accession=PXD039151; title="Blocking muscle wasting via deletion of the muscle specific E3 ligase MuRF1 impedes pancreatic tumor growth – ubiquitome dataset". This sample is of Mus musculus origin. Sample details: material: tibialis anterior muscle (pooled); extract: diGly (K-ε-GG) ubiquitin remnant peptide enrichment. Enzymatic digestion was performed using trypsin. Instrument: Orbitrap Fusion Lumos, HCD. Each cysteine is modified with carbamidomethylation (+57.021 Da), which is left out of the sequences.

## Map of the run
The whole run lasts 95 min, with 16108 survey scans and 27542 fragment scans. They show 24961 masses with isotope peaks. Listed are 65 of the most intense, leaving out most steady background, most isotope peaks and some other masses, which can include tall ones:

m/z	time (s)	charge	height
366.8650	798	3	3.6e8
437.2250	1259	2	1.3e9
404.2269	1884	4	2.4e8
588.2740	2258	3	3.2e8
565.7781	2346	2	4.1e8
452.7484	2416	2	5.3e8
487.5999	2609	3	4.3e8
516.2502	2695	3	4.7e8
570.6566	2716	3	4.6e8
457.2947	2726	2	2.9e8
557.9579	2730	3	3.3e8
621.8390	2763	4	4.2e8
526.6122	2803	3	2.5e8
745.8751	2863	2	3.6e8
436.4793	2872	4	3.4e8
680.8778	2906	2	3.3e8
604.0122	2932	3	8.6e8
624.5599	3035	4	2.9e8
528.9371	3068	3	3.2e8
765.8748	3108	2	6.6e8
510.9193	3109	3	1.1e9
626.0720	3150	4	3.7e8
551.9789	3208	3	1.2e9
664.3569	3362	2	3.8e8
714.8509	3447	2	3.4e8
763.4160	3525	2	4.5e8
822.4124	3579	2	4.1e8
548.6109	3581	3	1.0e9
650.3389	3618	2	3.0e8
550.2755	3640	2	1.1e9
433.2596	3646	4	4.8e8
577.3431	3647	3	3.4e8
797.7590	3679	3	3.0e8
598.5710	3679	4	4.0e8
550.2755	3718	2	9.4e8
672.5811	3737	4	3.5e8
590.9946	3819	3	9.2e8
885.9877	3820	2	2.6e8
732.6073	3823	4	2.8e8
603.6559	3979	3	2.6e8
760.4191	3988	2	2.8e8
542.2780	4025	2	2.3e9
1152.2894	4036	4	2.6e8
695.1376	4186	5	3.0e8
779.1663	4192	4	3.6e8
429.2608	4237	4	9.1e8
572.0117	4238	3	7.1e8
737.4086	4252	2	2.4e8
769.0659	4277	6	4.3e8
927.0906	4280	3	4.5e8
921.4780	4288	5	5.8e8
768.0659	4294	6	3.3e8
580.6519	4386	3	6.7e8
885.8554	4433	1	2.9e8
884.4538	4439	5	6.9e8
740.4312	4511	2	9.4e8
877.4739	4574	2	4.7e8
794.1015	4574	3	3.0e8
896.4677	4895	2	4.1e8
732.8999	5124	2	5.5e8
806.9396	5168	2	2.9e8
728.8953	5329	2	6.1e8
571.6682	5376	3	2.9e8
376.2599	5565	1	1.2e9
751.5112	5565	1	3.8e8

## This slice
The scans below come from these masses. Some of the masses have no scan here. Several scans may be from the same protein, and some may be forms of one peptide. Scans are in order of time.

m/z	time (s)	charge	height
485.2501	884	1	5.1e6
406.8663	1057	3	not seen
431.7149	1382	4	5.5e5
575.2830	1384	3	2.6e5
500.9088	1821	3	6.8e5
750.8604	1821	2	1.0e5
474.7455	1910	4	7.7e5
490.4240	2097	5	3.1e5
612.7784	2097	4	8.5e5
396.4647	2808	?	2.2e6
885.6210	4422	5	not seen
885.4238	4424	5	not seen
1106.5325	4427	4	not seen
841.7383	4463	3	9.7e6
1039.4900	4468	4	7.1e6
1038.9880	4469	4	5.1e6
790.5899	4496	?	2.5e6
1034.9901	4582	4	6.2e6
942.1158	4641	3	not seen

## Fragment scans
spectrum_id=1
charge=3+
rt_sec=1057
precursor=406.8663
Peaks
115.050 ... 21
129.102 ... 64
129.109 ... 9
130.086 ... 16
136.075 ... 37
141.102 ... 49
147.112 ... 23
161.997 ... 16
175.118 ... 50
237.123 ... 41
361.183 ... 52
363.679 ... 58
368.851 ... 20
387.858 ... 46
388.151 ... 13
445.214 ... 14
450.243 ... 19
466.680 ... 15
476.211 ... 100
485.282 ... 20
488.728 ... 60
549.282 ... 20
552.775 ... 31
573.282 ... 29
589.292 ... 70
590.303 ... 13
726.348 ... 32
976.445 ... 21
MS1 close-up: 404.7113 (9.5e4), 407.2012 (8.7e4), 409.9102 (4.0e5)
Rank 1: K[+114.0429]SYHIDADR
ID confidence: near certain, 99%
From: AMP deaminase 1 (Ampd1, Q3V1D3)
Peak assignments: 136.075 -> imm. Y; 175.118 -> y1+; 361.183 -> y3+; 363.679 -> y6++; 445.214 -> y7++; 476.211 -> y4+; 488.728 -> y8++; 589.292 -> y5+; 726.348 -> y6+; 976.445 -> y8+

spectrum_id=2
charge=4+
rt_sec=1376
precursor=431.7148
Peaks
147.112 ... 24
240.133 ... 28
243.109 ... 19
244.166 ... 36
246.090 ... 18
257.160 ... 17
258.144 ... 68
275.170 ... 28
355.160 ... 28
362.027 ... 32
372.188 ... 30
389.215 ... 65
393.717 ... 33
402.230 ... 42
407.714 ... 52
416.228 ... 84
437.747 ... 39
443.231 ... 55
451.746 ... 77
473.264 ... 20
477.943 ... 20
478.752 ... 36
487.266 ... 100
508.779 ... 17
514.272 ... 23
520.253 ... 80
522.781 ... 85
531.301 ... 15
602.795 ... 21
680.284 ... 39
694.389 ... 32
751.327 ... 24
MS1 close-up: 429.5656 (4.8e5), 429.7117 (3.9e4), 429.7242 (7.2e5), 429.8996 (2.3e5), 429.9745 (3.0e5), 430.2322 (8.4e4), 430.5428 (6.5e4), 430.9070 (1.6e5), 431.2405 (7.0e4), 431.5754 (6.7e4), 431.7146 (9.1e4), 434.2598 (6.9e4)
Rank 1: KVDTHIHAAACMNQK
ID confidence: near certain, 99%
From: AMP deaminase 1 (Ampd1, Q3V1D3) (or a close relative)
Peak assignments: 147.112 -> y1+; 243.109 -> int NQ; 246.090 -> int MN; 257.160 -> y2-H2O+; 258.144 -> y2-NH3+; 275.170 -> y2+; 372.188 -> y3-NH3+; 389.215 -> y3+; 407.714 -> b7-NH3++; 416.228 -> b7++; 443.231 -> b8-NH3++; 451.746 -> b8++; 478.752 -> b9-NH3++; 487.266 -> b9++; 514.272 -> b10-NH3++; 520.253 -> y4+; 522.781 -> b10++; 602.795 -> b11++; 680.284 -> y5+; 694.389 -> b6+; 751.327 -> y6+

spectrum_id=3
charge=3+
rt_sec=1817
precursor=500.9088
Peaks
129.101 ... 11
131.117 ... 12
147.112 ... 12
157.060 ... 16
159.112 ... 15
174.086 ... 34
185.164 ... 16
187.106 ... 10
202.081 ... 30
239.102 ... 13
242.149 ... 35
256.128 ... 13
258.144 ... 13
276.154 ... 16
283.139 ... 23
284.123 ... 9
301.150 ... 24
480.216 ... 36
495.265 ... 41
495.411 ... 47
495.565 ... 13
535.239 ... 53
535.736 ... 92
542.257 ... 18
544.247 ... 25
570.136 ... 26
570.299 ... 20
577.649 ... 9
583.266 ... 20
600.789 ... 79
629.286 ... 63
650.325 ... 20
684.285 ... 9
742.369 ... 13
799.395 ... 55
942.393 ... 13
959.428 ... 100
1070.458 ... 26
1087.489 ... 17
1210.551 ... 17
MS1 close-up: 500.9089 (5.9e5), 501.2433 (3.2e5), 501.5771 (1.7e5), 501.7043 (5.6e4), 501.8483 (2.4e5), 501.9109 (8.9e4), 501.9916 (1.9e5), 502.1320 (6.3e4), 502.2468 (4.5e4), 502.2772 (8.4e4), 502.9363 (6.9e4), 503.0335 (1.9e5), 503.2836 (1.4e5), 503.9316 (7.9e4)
Rank 1: NSVLQCGISHEEK
ID confidence: near certain, 99%
From: AMP deaminase 1 (Ampd1, Q3V1D3)
Peak assignments: 129.101 -> y1-H2O+; 147.112 -> y1+; 159.112 -> int SV-CO; 174.086 -> a2+; 187.106 -> int SV; 202.081 -> b2+; 242.149 -> int LQ; 258.144 -> y2-H2O+; 276.154 -> y2+; 283.139 -> b3-H2O+; 284.123 -> b3-NH3+; 301.150 -> b3+; 480.216 -> y8++; 535.239 -> y9-H2O++; 535.736 -> y9-NH3++; 542.257 -> y4+; 544.247 -> y9++; 600.789 -> y10++; 629.286 -> y5+; 650.325 -> y11++; 742.369 -> y6+; 799.395 -> y7+; 942.393 -> y8-NH3+; 959.428 -> y8+; 1070.458 -> y9-NH3+; 1087.489 -> y9+

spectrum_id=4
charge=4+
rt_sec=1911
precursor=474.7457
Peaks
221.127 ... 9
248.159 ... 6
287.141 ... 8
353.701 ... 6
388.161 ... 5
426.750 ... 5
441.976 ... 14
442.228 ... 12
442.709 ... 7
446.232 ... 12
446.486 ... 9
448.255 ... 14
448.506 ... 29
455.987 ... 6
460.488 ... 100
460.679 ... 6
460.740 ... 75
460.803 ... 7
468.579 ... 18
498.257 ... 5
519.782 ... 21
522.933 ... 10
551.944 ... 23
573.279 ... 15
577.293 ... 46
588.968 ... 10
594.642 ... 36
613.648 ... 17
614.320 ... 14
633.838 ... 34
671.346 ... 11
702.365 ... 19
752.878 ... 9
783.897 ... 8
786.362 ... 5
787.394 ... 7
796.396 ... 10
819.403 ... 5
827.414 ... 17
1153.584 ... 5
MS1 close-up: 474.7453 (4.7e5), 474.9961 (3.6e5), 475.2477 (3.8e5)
Compared with scan 1, the neutral mass is about 677.38 Da heavier. Moved by the same mass, divided by the ion's charge: scan 1's y4+ to 1153.584 (y10+ here), y6++ to 702.365 (y12++ here), y7++ to 783.897 (y13++ here), y8++ to 827.414 (y14++ here).
Rank 1: K[+114.0429]SYHIDADRVVYSTK
ID confidence: near certain, 99%
From: AMP deaminase 1 (Ampd1, Q3V1D3)
Peak assignments: 248.159 -> y2+; 388.161 -> int SYH; 426.750 -> y7++; 468.579 -> y12+++; 498.257 -> y4+; 519.782 -> y9++; 522.933 -> y13+++; 551.944 -> y14+++; 577.293 -> y10++; 633.838 -> y11++; 702.365 -> y12++; 783.897 -> y13++; 827.414 -> y14++; 1153.584 -> y10+

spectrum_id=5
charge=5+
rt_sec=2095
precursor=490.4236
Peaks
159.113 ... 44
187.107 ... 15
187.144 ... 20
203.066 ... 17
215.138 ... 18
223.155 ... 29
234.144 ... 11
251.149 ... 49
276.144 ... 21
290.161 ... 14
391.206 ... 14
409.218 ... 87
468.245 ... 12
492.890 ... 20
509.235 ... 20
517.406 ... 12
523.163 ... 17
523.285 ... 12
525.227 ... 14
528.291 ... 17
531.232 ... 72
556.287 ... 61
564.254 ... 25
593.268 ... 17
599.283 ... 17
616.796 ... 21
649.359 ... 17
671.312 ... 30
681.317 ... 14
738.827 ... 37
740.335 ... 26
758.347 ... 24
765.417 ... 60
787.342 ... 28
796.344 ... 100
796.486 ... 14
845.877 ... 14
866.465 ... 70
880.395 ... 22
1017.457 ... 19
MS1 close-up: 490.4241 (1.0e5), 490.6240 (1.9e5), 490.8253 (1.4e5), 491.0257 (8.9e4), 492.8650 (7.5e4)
Rank 1: HITGFDSVDDESKHSGHMFSSK
ID confidence: near certain, 99%
From: AMP deaminase 1 (Ampd1, Q3V1D3)
Peak assignments: 159.113 -> int SV-CO; 187.107 -> int SV; 187.144 -> int IT-CO; 203.066 -> int DS; 215.138 -> int IT; 223.155 -> a2+; 234.144 -> y2+; 251.149 -> b2+; 391.206 -> b4-H2O+; 409.218 -> b4+; 468.245 -> y4+; 492.890 -> y13+++; 509.235 -> y9++; 528.291 -> a5+; 531.232 -> y14+++; 556.287 -> b5+; 564.254 -> y15+++; 593.268 -> y16+++; 599.283 -> y5+; 616.796 -> y11++; 671.312 -> b6+; 681.317 -> y12++; 738.827 -> y13++; 740.335 -> b7-H2O+; 758.347 -> b7+; 787.342 -> y14-H2O++; 796.344 -> y14++; 845.877 -> y15++; 880.395 -> y8+; 1017.457 -> y9+

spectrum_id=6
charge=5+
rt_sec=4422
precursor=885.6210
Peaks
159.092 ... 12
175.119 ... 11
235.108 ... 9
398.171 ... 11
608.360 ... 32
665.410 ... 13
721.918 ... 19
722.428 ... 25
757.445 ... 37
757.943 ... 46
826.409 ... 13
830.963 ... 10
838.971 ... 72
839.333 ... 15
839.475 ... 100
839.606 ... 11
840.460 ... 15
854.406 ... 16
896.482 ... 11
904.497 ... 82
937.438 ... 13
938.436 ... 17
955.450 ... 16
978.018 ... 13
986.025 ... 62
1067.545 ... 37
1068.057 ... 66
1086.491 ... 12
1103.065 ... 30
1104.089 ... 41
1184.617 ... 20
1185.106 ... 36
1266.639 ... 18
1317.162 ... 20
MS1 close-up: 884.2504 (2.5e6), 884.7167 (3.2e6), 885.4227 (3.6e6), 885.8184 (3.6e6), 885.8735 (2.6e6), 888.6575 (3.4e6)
Rank 1: SPKPEEWTMEN[+0.9840]NPSYTYYAYYMYANITVLNSLRKER with an M+1 precursor
ID confidence: long shot, 35%
Other possibilities: SPKPEEWTMENN[+0.9840]PSYTYYAYYMYANITVLNSLRKER with an M+1 precursor - long shot, 35%; SPKPEEWTMENNPSYTYYAYYMYANITVLNSLRKER with an M+2 precursor - long shot, 15%
From: AMP deaminase 1 (Ampd1, Q3V1D3)
Peak assignments for the first candidate: 159.092 -> imm. W; 175.119 -> y1+; 235.108 -> int YA; 398.171 -> int YYA; 608.360 -> y10++; 721.918 -> y12++; 757.445 -> y13++; 757.943 -> y13++ M+1; 826.409 -> a7+; 838.971 -> y14++; 839.475 -> y14++ M+1; 854.406 -> b7+; 904.497 -> y15++; 937.438 -> b8-H2O+; 938.436 -> b8-NH3+; 955.450 -> b8+; 986.025 -> y16++; 1067.545 -> y17++; 1086.491 -> b9+; 1103.065 -> y18++; 1184.617 -> y19++

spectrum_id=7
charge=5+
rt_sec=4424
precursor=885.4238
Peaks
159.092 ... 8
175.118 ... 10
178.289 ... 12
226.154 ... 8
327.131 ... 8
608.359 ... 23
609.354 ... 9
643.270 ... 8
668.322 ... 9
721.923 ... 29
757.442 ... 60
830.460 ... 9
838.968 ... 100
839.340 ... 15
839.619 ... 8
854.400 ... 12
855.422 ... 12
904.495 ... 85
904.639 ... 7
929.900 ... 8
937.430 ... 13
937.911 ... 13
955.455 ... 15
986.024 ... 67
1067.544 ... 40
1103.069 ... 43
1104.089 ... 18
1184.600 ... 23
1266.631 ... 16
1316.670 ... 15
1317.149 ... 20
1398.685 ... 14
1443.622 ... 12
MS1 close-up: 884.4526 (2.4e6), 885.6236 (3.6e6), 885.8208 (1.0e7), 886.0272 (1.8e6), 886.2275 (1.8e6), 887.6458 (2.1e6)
Rank 1: SPKPEEWTMENNPSYTYYAYYMYANITVLNSLRKER with an M+1 precursor
ID confidence: very likely, 90%
From: AMP deaminase 1 (Ampd1, Q3V1D3)
Peak assignments: 159.092 -> imm. W; 175.118 -> y1+; 226.154 -> int PK; 327.131 -> int YY; 608.359 -> y10++; 643.270 -> int PEEWT; 668.322 -> b6+; 721.923 -> y12++; 757.442 -> y13++; 830.460 -> y14-NH3++; 838.968 -> y14++; 854.400 -> b7+; 904.495 -> y15++; 937.430 -> b8-H2O+; 937.911 -> b16-NH3++; 955.455 -> b8+; 986.024 -> y16++; 1067.544 -> y17++; 1103.069 -> y18++; 1184.600 -> y19++; 1316.670 -> y21++; 1443.622 -> b12+

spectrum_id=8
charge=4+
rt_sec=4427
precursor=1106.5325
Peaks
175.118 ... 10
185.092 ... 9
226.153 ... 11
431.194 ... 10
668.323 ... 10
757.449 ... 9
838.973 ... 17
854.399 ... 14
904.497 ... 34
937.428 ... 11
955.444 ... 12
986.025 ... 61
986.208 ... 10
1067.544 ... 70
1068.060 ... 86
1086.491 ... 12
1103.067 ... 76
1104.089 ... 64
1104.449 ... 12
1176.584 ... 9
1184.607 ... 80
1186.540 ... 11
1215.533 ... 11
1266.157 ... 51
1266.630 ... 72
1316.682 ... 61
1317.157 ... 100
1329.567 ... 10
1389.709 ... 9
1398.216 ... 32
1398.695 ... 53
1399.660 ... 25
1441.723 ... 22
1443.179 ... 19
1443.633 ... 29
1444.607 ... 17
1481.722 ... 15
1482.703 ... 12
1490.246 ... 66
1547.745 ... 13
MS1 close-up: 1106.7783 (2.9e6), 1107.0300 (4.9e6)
Rank 1: SPKPEEWTMENNPSYTYYAYYMYANITVLNSLRKER with an M+1 precursor
ID confidence: likely, 75%
Other possibilities: SPKPEEWTMENN[+0.9840]PSYTYYAYYMYANITVLNSLRKER - long shot, 20%
From: AMP deaminase 1 (Ampd1, Q3V1D3)
Peak assignments for the first candidate: 175.118 -> y1+; 185.092 -> b2+; 226.153 -> int PK; 668.323 -> b6+; 757.449 -> y13++; 838.973 -> y14++; 854.399 -> b7+; 904.497 -> y15++; 937.428 -> b8-H2O+; 955.444 -> b8+; 986.025 -> y16++; 1067.544 -> y17++; 1086.491 -> b9+; 1103.067 -> y18++; 1184.607 -> y19++; 1215.533 -> b10+; 1266.157 -> y20++; 1316.682 -> y21++; 1329.567 -> b11+; 1389.709 -> y22-NH3++; 1398.216 -> y22++; 1441.723 -> y23++; 1443.633 -> b12+; 1481.722 -> y24-NH3++; 1490.246 -> y24++

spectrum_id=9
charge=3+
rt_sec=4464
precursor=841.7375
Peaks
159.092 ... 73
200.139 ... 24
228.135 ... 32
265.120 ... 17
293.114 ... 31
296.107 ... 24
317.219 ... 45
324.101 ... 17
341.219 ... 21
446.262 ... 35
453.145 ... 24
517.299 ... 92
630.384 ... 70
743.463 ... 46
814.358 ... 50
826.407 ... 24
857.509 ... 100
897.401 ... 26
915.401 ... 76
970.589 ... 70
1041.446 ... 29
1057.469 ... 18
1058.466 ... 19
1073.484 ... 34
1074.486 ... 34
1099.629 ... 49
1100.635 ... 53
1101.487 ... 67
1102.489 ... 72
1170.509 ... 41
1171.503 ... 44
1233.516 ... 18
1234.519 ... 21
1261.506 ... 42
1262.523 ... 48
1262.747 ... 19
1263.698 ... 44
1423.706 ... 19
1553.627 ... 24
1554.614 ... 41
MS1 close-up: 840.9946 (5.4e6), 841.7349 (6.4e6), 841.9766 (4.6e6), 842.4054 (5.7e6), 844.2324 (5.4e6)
Rank 1: MAYRYETWCYELNLIAEGLK
ID confidence: near certain, 99%
From: AMP deaminase 1 (Ampd1, Q3V1D3)
Peak assignments: 159.092 -> imm. W; 200.139 -> int LN-CO; 228.135 -> int LN; 265.120 -> int YE-CO; 293.114 -> int YE; 296.107 -> int CY-CO; 317.219 -> y3+; 324.101 -> int CY; 341.219 -> int LNL; 446.262 -> y4+; 453.145 -> int CYE; 517.299 -> y5+; 630.384 -> y6+; 743.463 -> y7+; 814.358 -> b6+; 857.509 -> y8+; 897.401 -> b7-H2O+; 915.401 -> b7+; 970.589 -> y9+; 1073.484 -> a8+; 1074.486 -> a8+ M+1; 1099.629 -> y10+; 1100.635 -> y10+ M+1; 1101.487 -> b8+; 1102.489 -> b8+ M+1; 1233.516 -> a9+; 1234.519 -> a9+ M+1; 1261.506 -> b9+; 1553.627 -> b11+

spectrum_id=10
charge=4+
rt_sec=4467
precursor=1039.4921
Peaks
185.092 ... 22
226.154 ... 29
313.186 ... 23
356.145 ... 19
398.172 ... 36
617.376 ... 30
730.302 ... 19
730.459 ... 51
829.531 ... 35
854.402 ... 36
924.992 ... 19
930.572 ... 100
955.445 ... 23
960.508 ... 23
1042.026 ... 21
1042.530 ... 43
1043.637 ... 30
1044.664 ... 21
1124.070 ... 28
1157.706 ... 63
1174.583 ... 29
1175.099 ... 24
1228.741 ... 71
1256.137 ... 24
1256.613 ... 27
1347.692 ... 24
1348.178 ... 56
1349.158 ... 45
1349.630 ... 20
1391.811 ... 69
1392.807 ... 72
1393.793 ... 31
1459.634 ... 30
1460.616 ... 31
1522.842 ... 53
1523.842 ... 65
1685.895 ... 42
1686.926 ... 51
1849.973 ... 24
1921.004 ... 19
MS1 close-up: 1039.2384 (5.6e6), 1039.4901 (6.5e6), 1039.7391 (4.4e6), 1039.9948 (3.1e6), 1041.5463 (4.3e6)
Rank 1: SPKPEEWTM[+15.9949]ENNPSYTYYAYYMYANITVLNSLRK with an M+2 precursor
ID confidence: very likely, 95%
From: AMP deaminase 1 (Ampd1, Q3V1D3)
Peak assignments: 185.092 -> b2+; 226.154 -> int PK; 313.186 -> b3+; 356.145 -> int PEE; 398.172 -> int YYA; 617.376 -> y5+; 730.302 -> b12++; 730.459 -> y6+; 829.531 -> y7+; 854.402 -> b7+; 924.992 -> y15++; 930.572 -> y8+; 955.445 -> b8+; 960.508 -> y16++; 1042.026 -> y17++; 1042.530 -> y17++ M+1; 1043.637 -> y9+; 1157.706 -> y10+; 1228.741 -> y11+; 1347.692 -> y22++; 1391.811 -> y12+; 1392.807 -> y12+ M+1; 1459.634 -> b12+; 1522.842 -> y13+; 1523.842 -> y13+ M+1; 1685.895 -> y14+

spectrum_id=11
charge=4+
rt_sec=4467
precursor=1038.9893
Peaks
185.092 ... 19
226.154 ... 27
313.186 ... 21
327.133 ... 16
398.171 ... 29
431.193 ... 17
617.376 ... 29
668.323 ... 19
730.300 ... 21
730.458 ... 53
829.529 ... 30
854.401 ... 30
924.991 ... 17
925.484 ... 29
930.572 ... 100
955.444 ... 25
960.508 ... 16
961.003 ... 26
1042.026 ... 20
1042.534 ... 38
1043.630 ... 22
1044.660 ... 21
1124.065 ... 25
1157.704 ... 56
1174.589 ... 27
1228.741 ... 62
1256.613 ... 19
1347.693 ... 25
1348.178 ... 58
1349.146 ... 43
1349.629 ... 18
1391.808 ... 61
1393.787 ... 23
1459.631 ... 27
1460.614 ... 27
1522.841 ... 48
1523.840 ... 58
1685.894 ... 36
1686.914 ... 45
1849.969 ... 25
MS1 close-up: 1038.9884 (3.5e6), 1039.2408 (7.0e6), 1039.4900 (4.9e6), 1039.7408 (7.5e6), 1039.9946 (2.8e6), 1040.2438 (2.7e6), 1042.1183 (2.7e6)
Rank 1: SPKPEEWTM[+15.9949]ENNPSYTYYAYYMYANITVLNSLRK
ID confidence: near certain, 99%
From: AMP deaminase 1 (Ampd1, Q3V1D3)
Peak assignments: 185.092 -> b2+; 226.154 -> int PK; 313.186 -> b3+; 327.133 -> int YY; 398.171 -> int YYA; 617.376 -> y5+; 668.323 -> b6+; 730.300 -> b12++; 730.458 -> y6+; 829.529 -> y7+; 854.401 -> b7+; 924.991 -> y15++; 930.572 -> y8+; 955.444 -> b8+; 960.508 -> y16++; 961.003 -> y16++ M+1; 1042.026 -> y17++; 1042.534 -> y17++ M+1; 1157.704 -> y10+; 1228.741 -> y11+; 1347.693 -> y22++; 1391.808 -> y12+; 1459.631 -> b12+; 1522.841 -> y13+; 1523.840 -> y13+ M+1; 1685.894 -> y14+

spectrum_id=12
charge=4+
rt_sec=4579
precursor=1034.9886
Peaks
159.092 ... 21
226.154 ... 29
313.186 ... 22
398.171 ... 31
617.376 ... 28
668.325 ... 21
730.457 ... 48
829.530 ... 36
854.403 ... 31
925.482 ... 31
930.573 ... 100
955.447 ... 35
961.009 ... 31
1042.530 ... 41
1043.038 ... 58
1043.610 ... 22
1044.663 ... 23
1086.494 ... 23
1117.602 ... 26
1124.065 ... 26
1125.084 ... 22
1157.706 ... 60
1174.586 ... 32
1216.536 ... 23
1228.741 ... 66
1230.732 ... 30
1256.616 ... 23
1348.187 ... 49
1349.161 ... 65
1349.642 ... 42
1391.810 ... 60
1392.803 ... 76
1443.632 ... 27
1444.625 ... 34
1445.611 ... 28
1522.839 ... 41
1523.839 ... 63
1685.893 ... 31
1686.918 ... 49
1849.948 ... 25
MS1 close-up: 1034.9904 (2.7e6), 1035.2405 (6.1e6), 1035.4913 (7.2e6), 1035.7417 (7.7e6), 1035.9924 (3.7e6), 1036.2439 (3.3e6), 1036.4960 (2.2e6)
Relative to scan 11, this peptide measures about 16.00 Da lighter. Shared peaks include that scan's y6+, y7+, y8+, y10+, y11+, y12+, y13+ and y14+. Moved by the same mass: scan 11's b12+ to 1443.632.
Rank 1: SPKPEEWTMENNPSYTYYAYYMYANITVLNSLRK
ID confidence: very likely, 90%
From: AMP deaminase 1 (Ampd1, Q3V1D3)
Peak assignments: 159.092 -> imm. W; 226.154 -> int PK; 313.186 -> b3+; 398.171 -> int YYA; 617.376 -> y5+; 668.325 -> b6+; 730.457 -> y6+; 829.530 -> y7+; 854.403 -> b7+; 930.573 -> y8+; 955.447 -> b8+; 1086.494 -> b9+; 1157.706 -> y10+; 1228.741 -> y11+; 1391.810 -> y12+; 1392.803 -> y12+ M+1; 1443.632 -> b12+; 1444.625 -> b12+ M+1; 1522.839 -> y13+; 1523.839 -> y13+ M+1; 1685.893 -> y14+

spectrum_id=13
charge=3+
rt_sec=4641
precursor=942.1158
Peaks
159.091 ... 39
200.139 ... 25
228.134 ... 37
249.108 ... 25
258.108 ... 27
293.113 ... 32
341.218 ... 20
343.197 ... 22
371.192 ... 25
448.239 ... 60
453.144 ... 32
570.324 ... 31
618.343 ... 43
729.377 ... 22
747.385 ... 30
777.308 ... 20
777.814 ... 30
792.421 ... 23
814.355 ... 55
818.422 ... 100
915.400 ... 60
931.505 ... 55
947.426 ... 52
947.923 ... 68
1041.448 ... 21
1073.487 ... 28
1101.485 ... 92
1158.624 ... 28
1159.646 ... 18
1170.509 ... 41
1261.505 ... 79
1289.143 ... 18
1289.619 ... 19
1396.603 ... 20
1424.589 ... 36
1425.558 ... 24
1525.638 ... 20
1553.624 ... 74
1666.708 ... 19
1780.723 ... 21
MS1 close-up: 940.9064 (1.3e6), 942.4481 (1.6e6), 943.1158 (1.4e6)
Relative to scan 9, the neutral mass is about 301.13 Da heavier. The peaks in common include that scan's b6+, b7+, b8+, b9+ and b11+. Shifted by that mass: scan 9's y3+ to 618.343 (y6+ here), y4+ to 747.385 (y7+ here), y5+ to 818.422 (y8+ here), y6+ to 931.505 (y9+ here), y8+ to 1158.624 (y11+ here).
Rank 1: MAYRYETWCYELNLIAEGLKATE
ID confidence: near certain, 99%
From: AMP deaminase 1 (Ampd1, Q3V1D3)
Peak assignments: 159.091 -> imm. W; 200.139 -> int KA; 228.134 -> int LN; 249.108 -> y2+; 258.108 -> int AEG; 293.113 -> int YE; 341.218 -> int LNL; 371.192 -> int IAEG; 448.239 -> y4+; 453.144 -> int CYE; 618.343 -> y6+; 729.377 -> y7-H2O+; 747.385 -> y7+; 777.308 -> b11++; 777.814 -> b11++ M+1; 814.355 -> b6+; 818.422 -> y8+; 915.400 -> b7+; 931.505 -> y9+; 947.426 -> b14++; 947.923 -> b14++ M+1; 1073.487 -> a8+; 1101.485 -> b8+; 1158.624 -> y11+; 1261.505 -> b9+; 1424.589 -> b10+; 1553.624 -> b11+; 1666.708 -> b12+; 1780.723 -> b13+

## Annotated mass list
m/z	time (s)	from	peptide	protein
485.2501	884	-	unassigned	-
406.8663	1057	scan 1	K[+114.0429]SYHIDADR	Ampd1
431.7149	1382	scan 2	KVDTHIHAAACMNQK	Ampd1 (or a close relative)
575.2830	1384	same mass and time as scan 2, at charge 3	KVDTHIHAAACMNQK	Ampd1 (or a close relative)
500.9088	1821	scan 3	NSVLQCGISHEEK	Ampd1
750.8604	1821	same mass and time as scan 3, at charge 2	NSVLQCGISHEEK	Ampd1
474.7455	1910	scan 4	K[+114.0429]SYHIDADRVVYSTK	Ampd1
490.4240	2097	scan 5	HITGFDSVDDESKHSGHMFSSK	Ampd1
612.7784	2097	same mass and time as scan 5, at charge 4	HITGFDSVDDESKHSGHMFSSK	Ampd1
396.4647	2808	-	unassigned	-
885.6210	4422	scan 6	SPKPEEWTMEN[+0.9840]NPSYTYYAYYMYANITVLNSLRKER with an M+1 precursor (uncertain)	Ampd1
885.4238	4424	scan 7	SPKPEEWTMENNPSYTYYAYYMYANITVLNSLRKER with an M+1 precursor	Ampd1
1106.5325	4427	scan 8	SPKPEEWTMENNPSYTYYAYYMYANITVLNSLRKER with an M+1 precursor (uncertain)	Ampd1
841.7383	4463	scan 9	MAYRYETWCYELNLIAEGLK	Ampd1
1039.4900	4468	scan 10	SPKPEEWTM[+15.9949]ENNPSYTYYAYYMYANITVLNSLRK with an M+2 precursor	Ampd1
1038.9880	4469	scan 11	SPKPEEWTM[+15.9949]ENNPSYTYYAYYMYANITVLNSLRK	Ampd1
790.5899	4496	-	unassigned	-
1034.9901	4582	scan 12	SPKPEEWTMENNPSYTYYAYYMYANITVLNSLRK	Ampd1
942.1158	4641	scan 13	MAYRYETWCYELNLIAEGLKATE	Ampd1

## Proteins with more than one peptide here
- Scans 1, 2, 3, 4, 5, 6, 7, 8, 9, 10, 11, 12 and 13: 9 peptides of AMP deaminase 1 (Ampd1, Q3V1D3). These scans cover residues 297-311, 319-333, 503-560, 683-695 and 723-745 of its 745 residues. 1 of the peptides could also come from a close relative.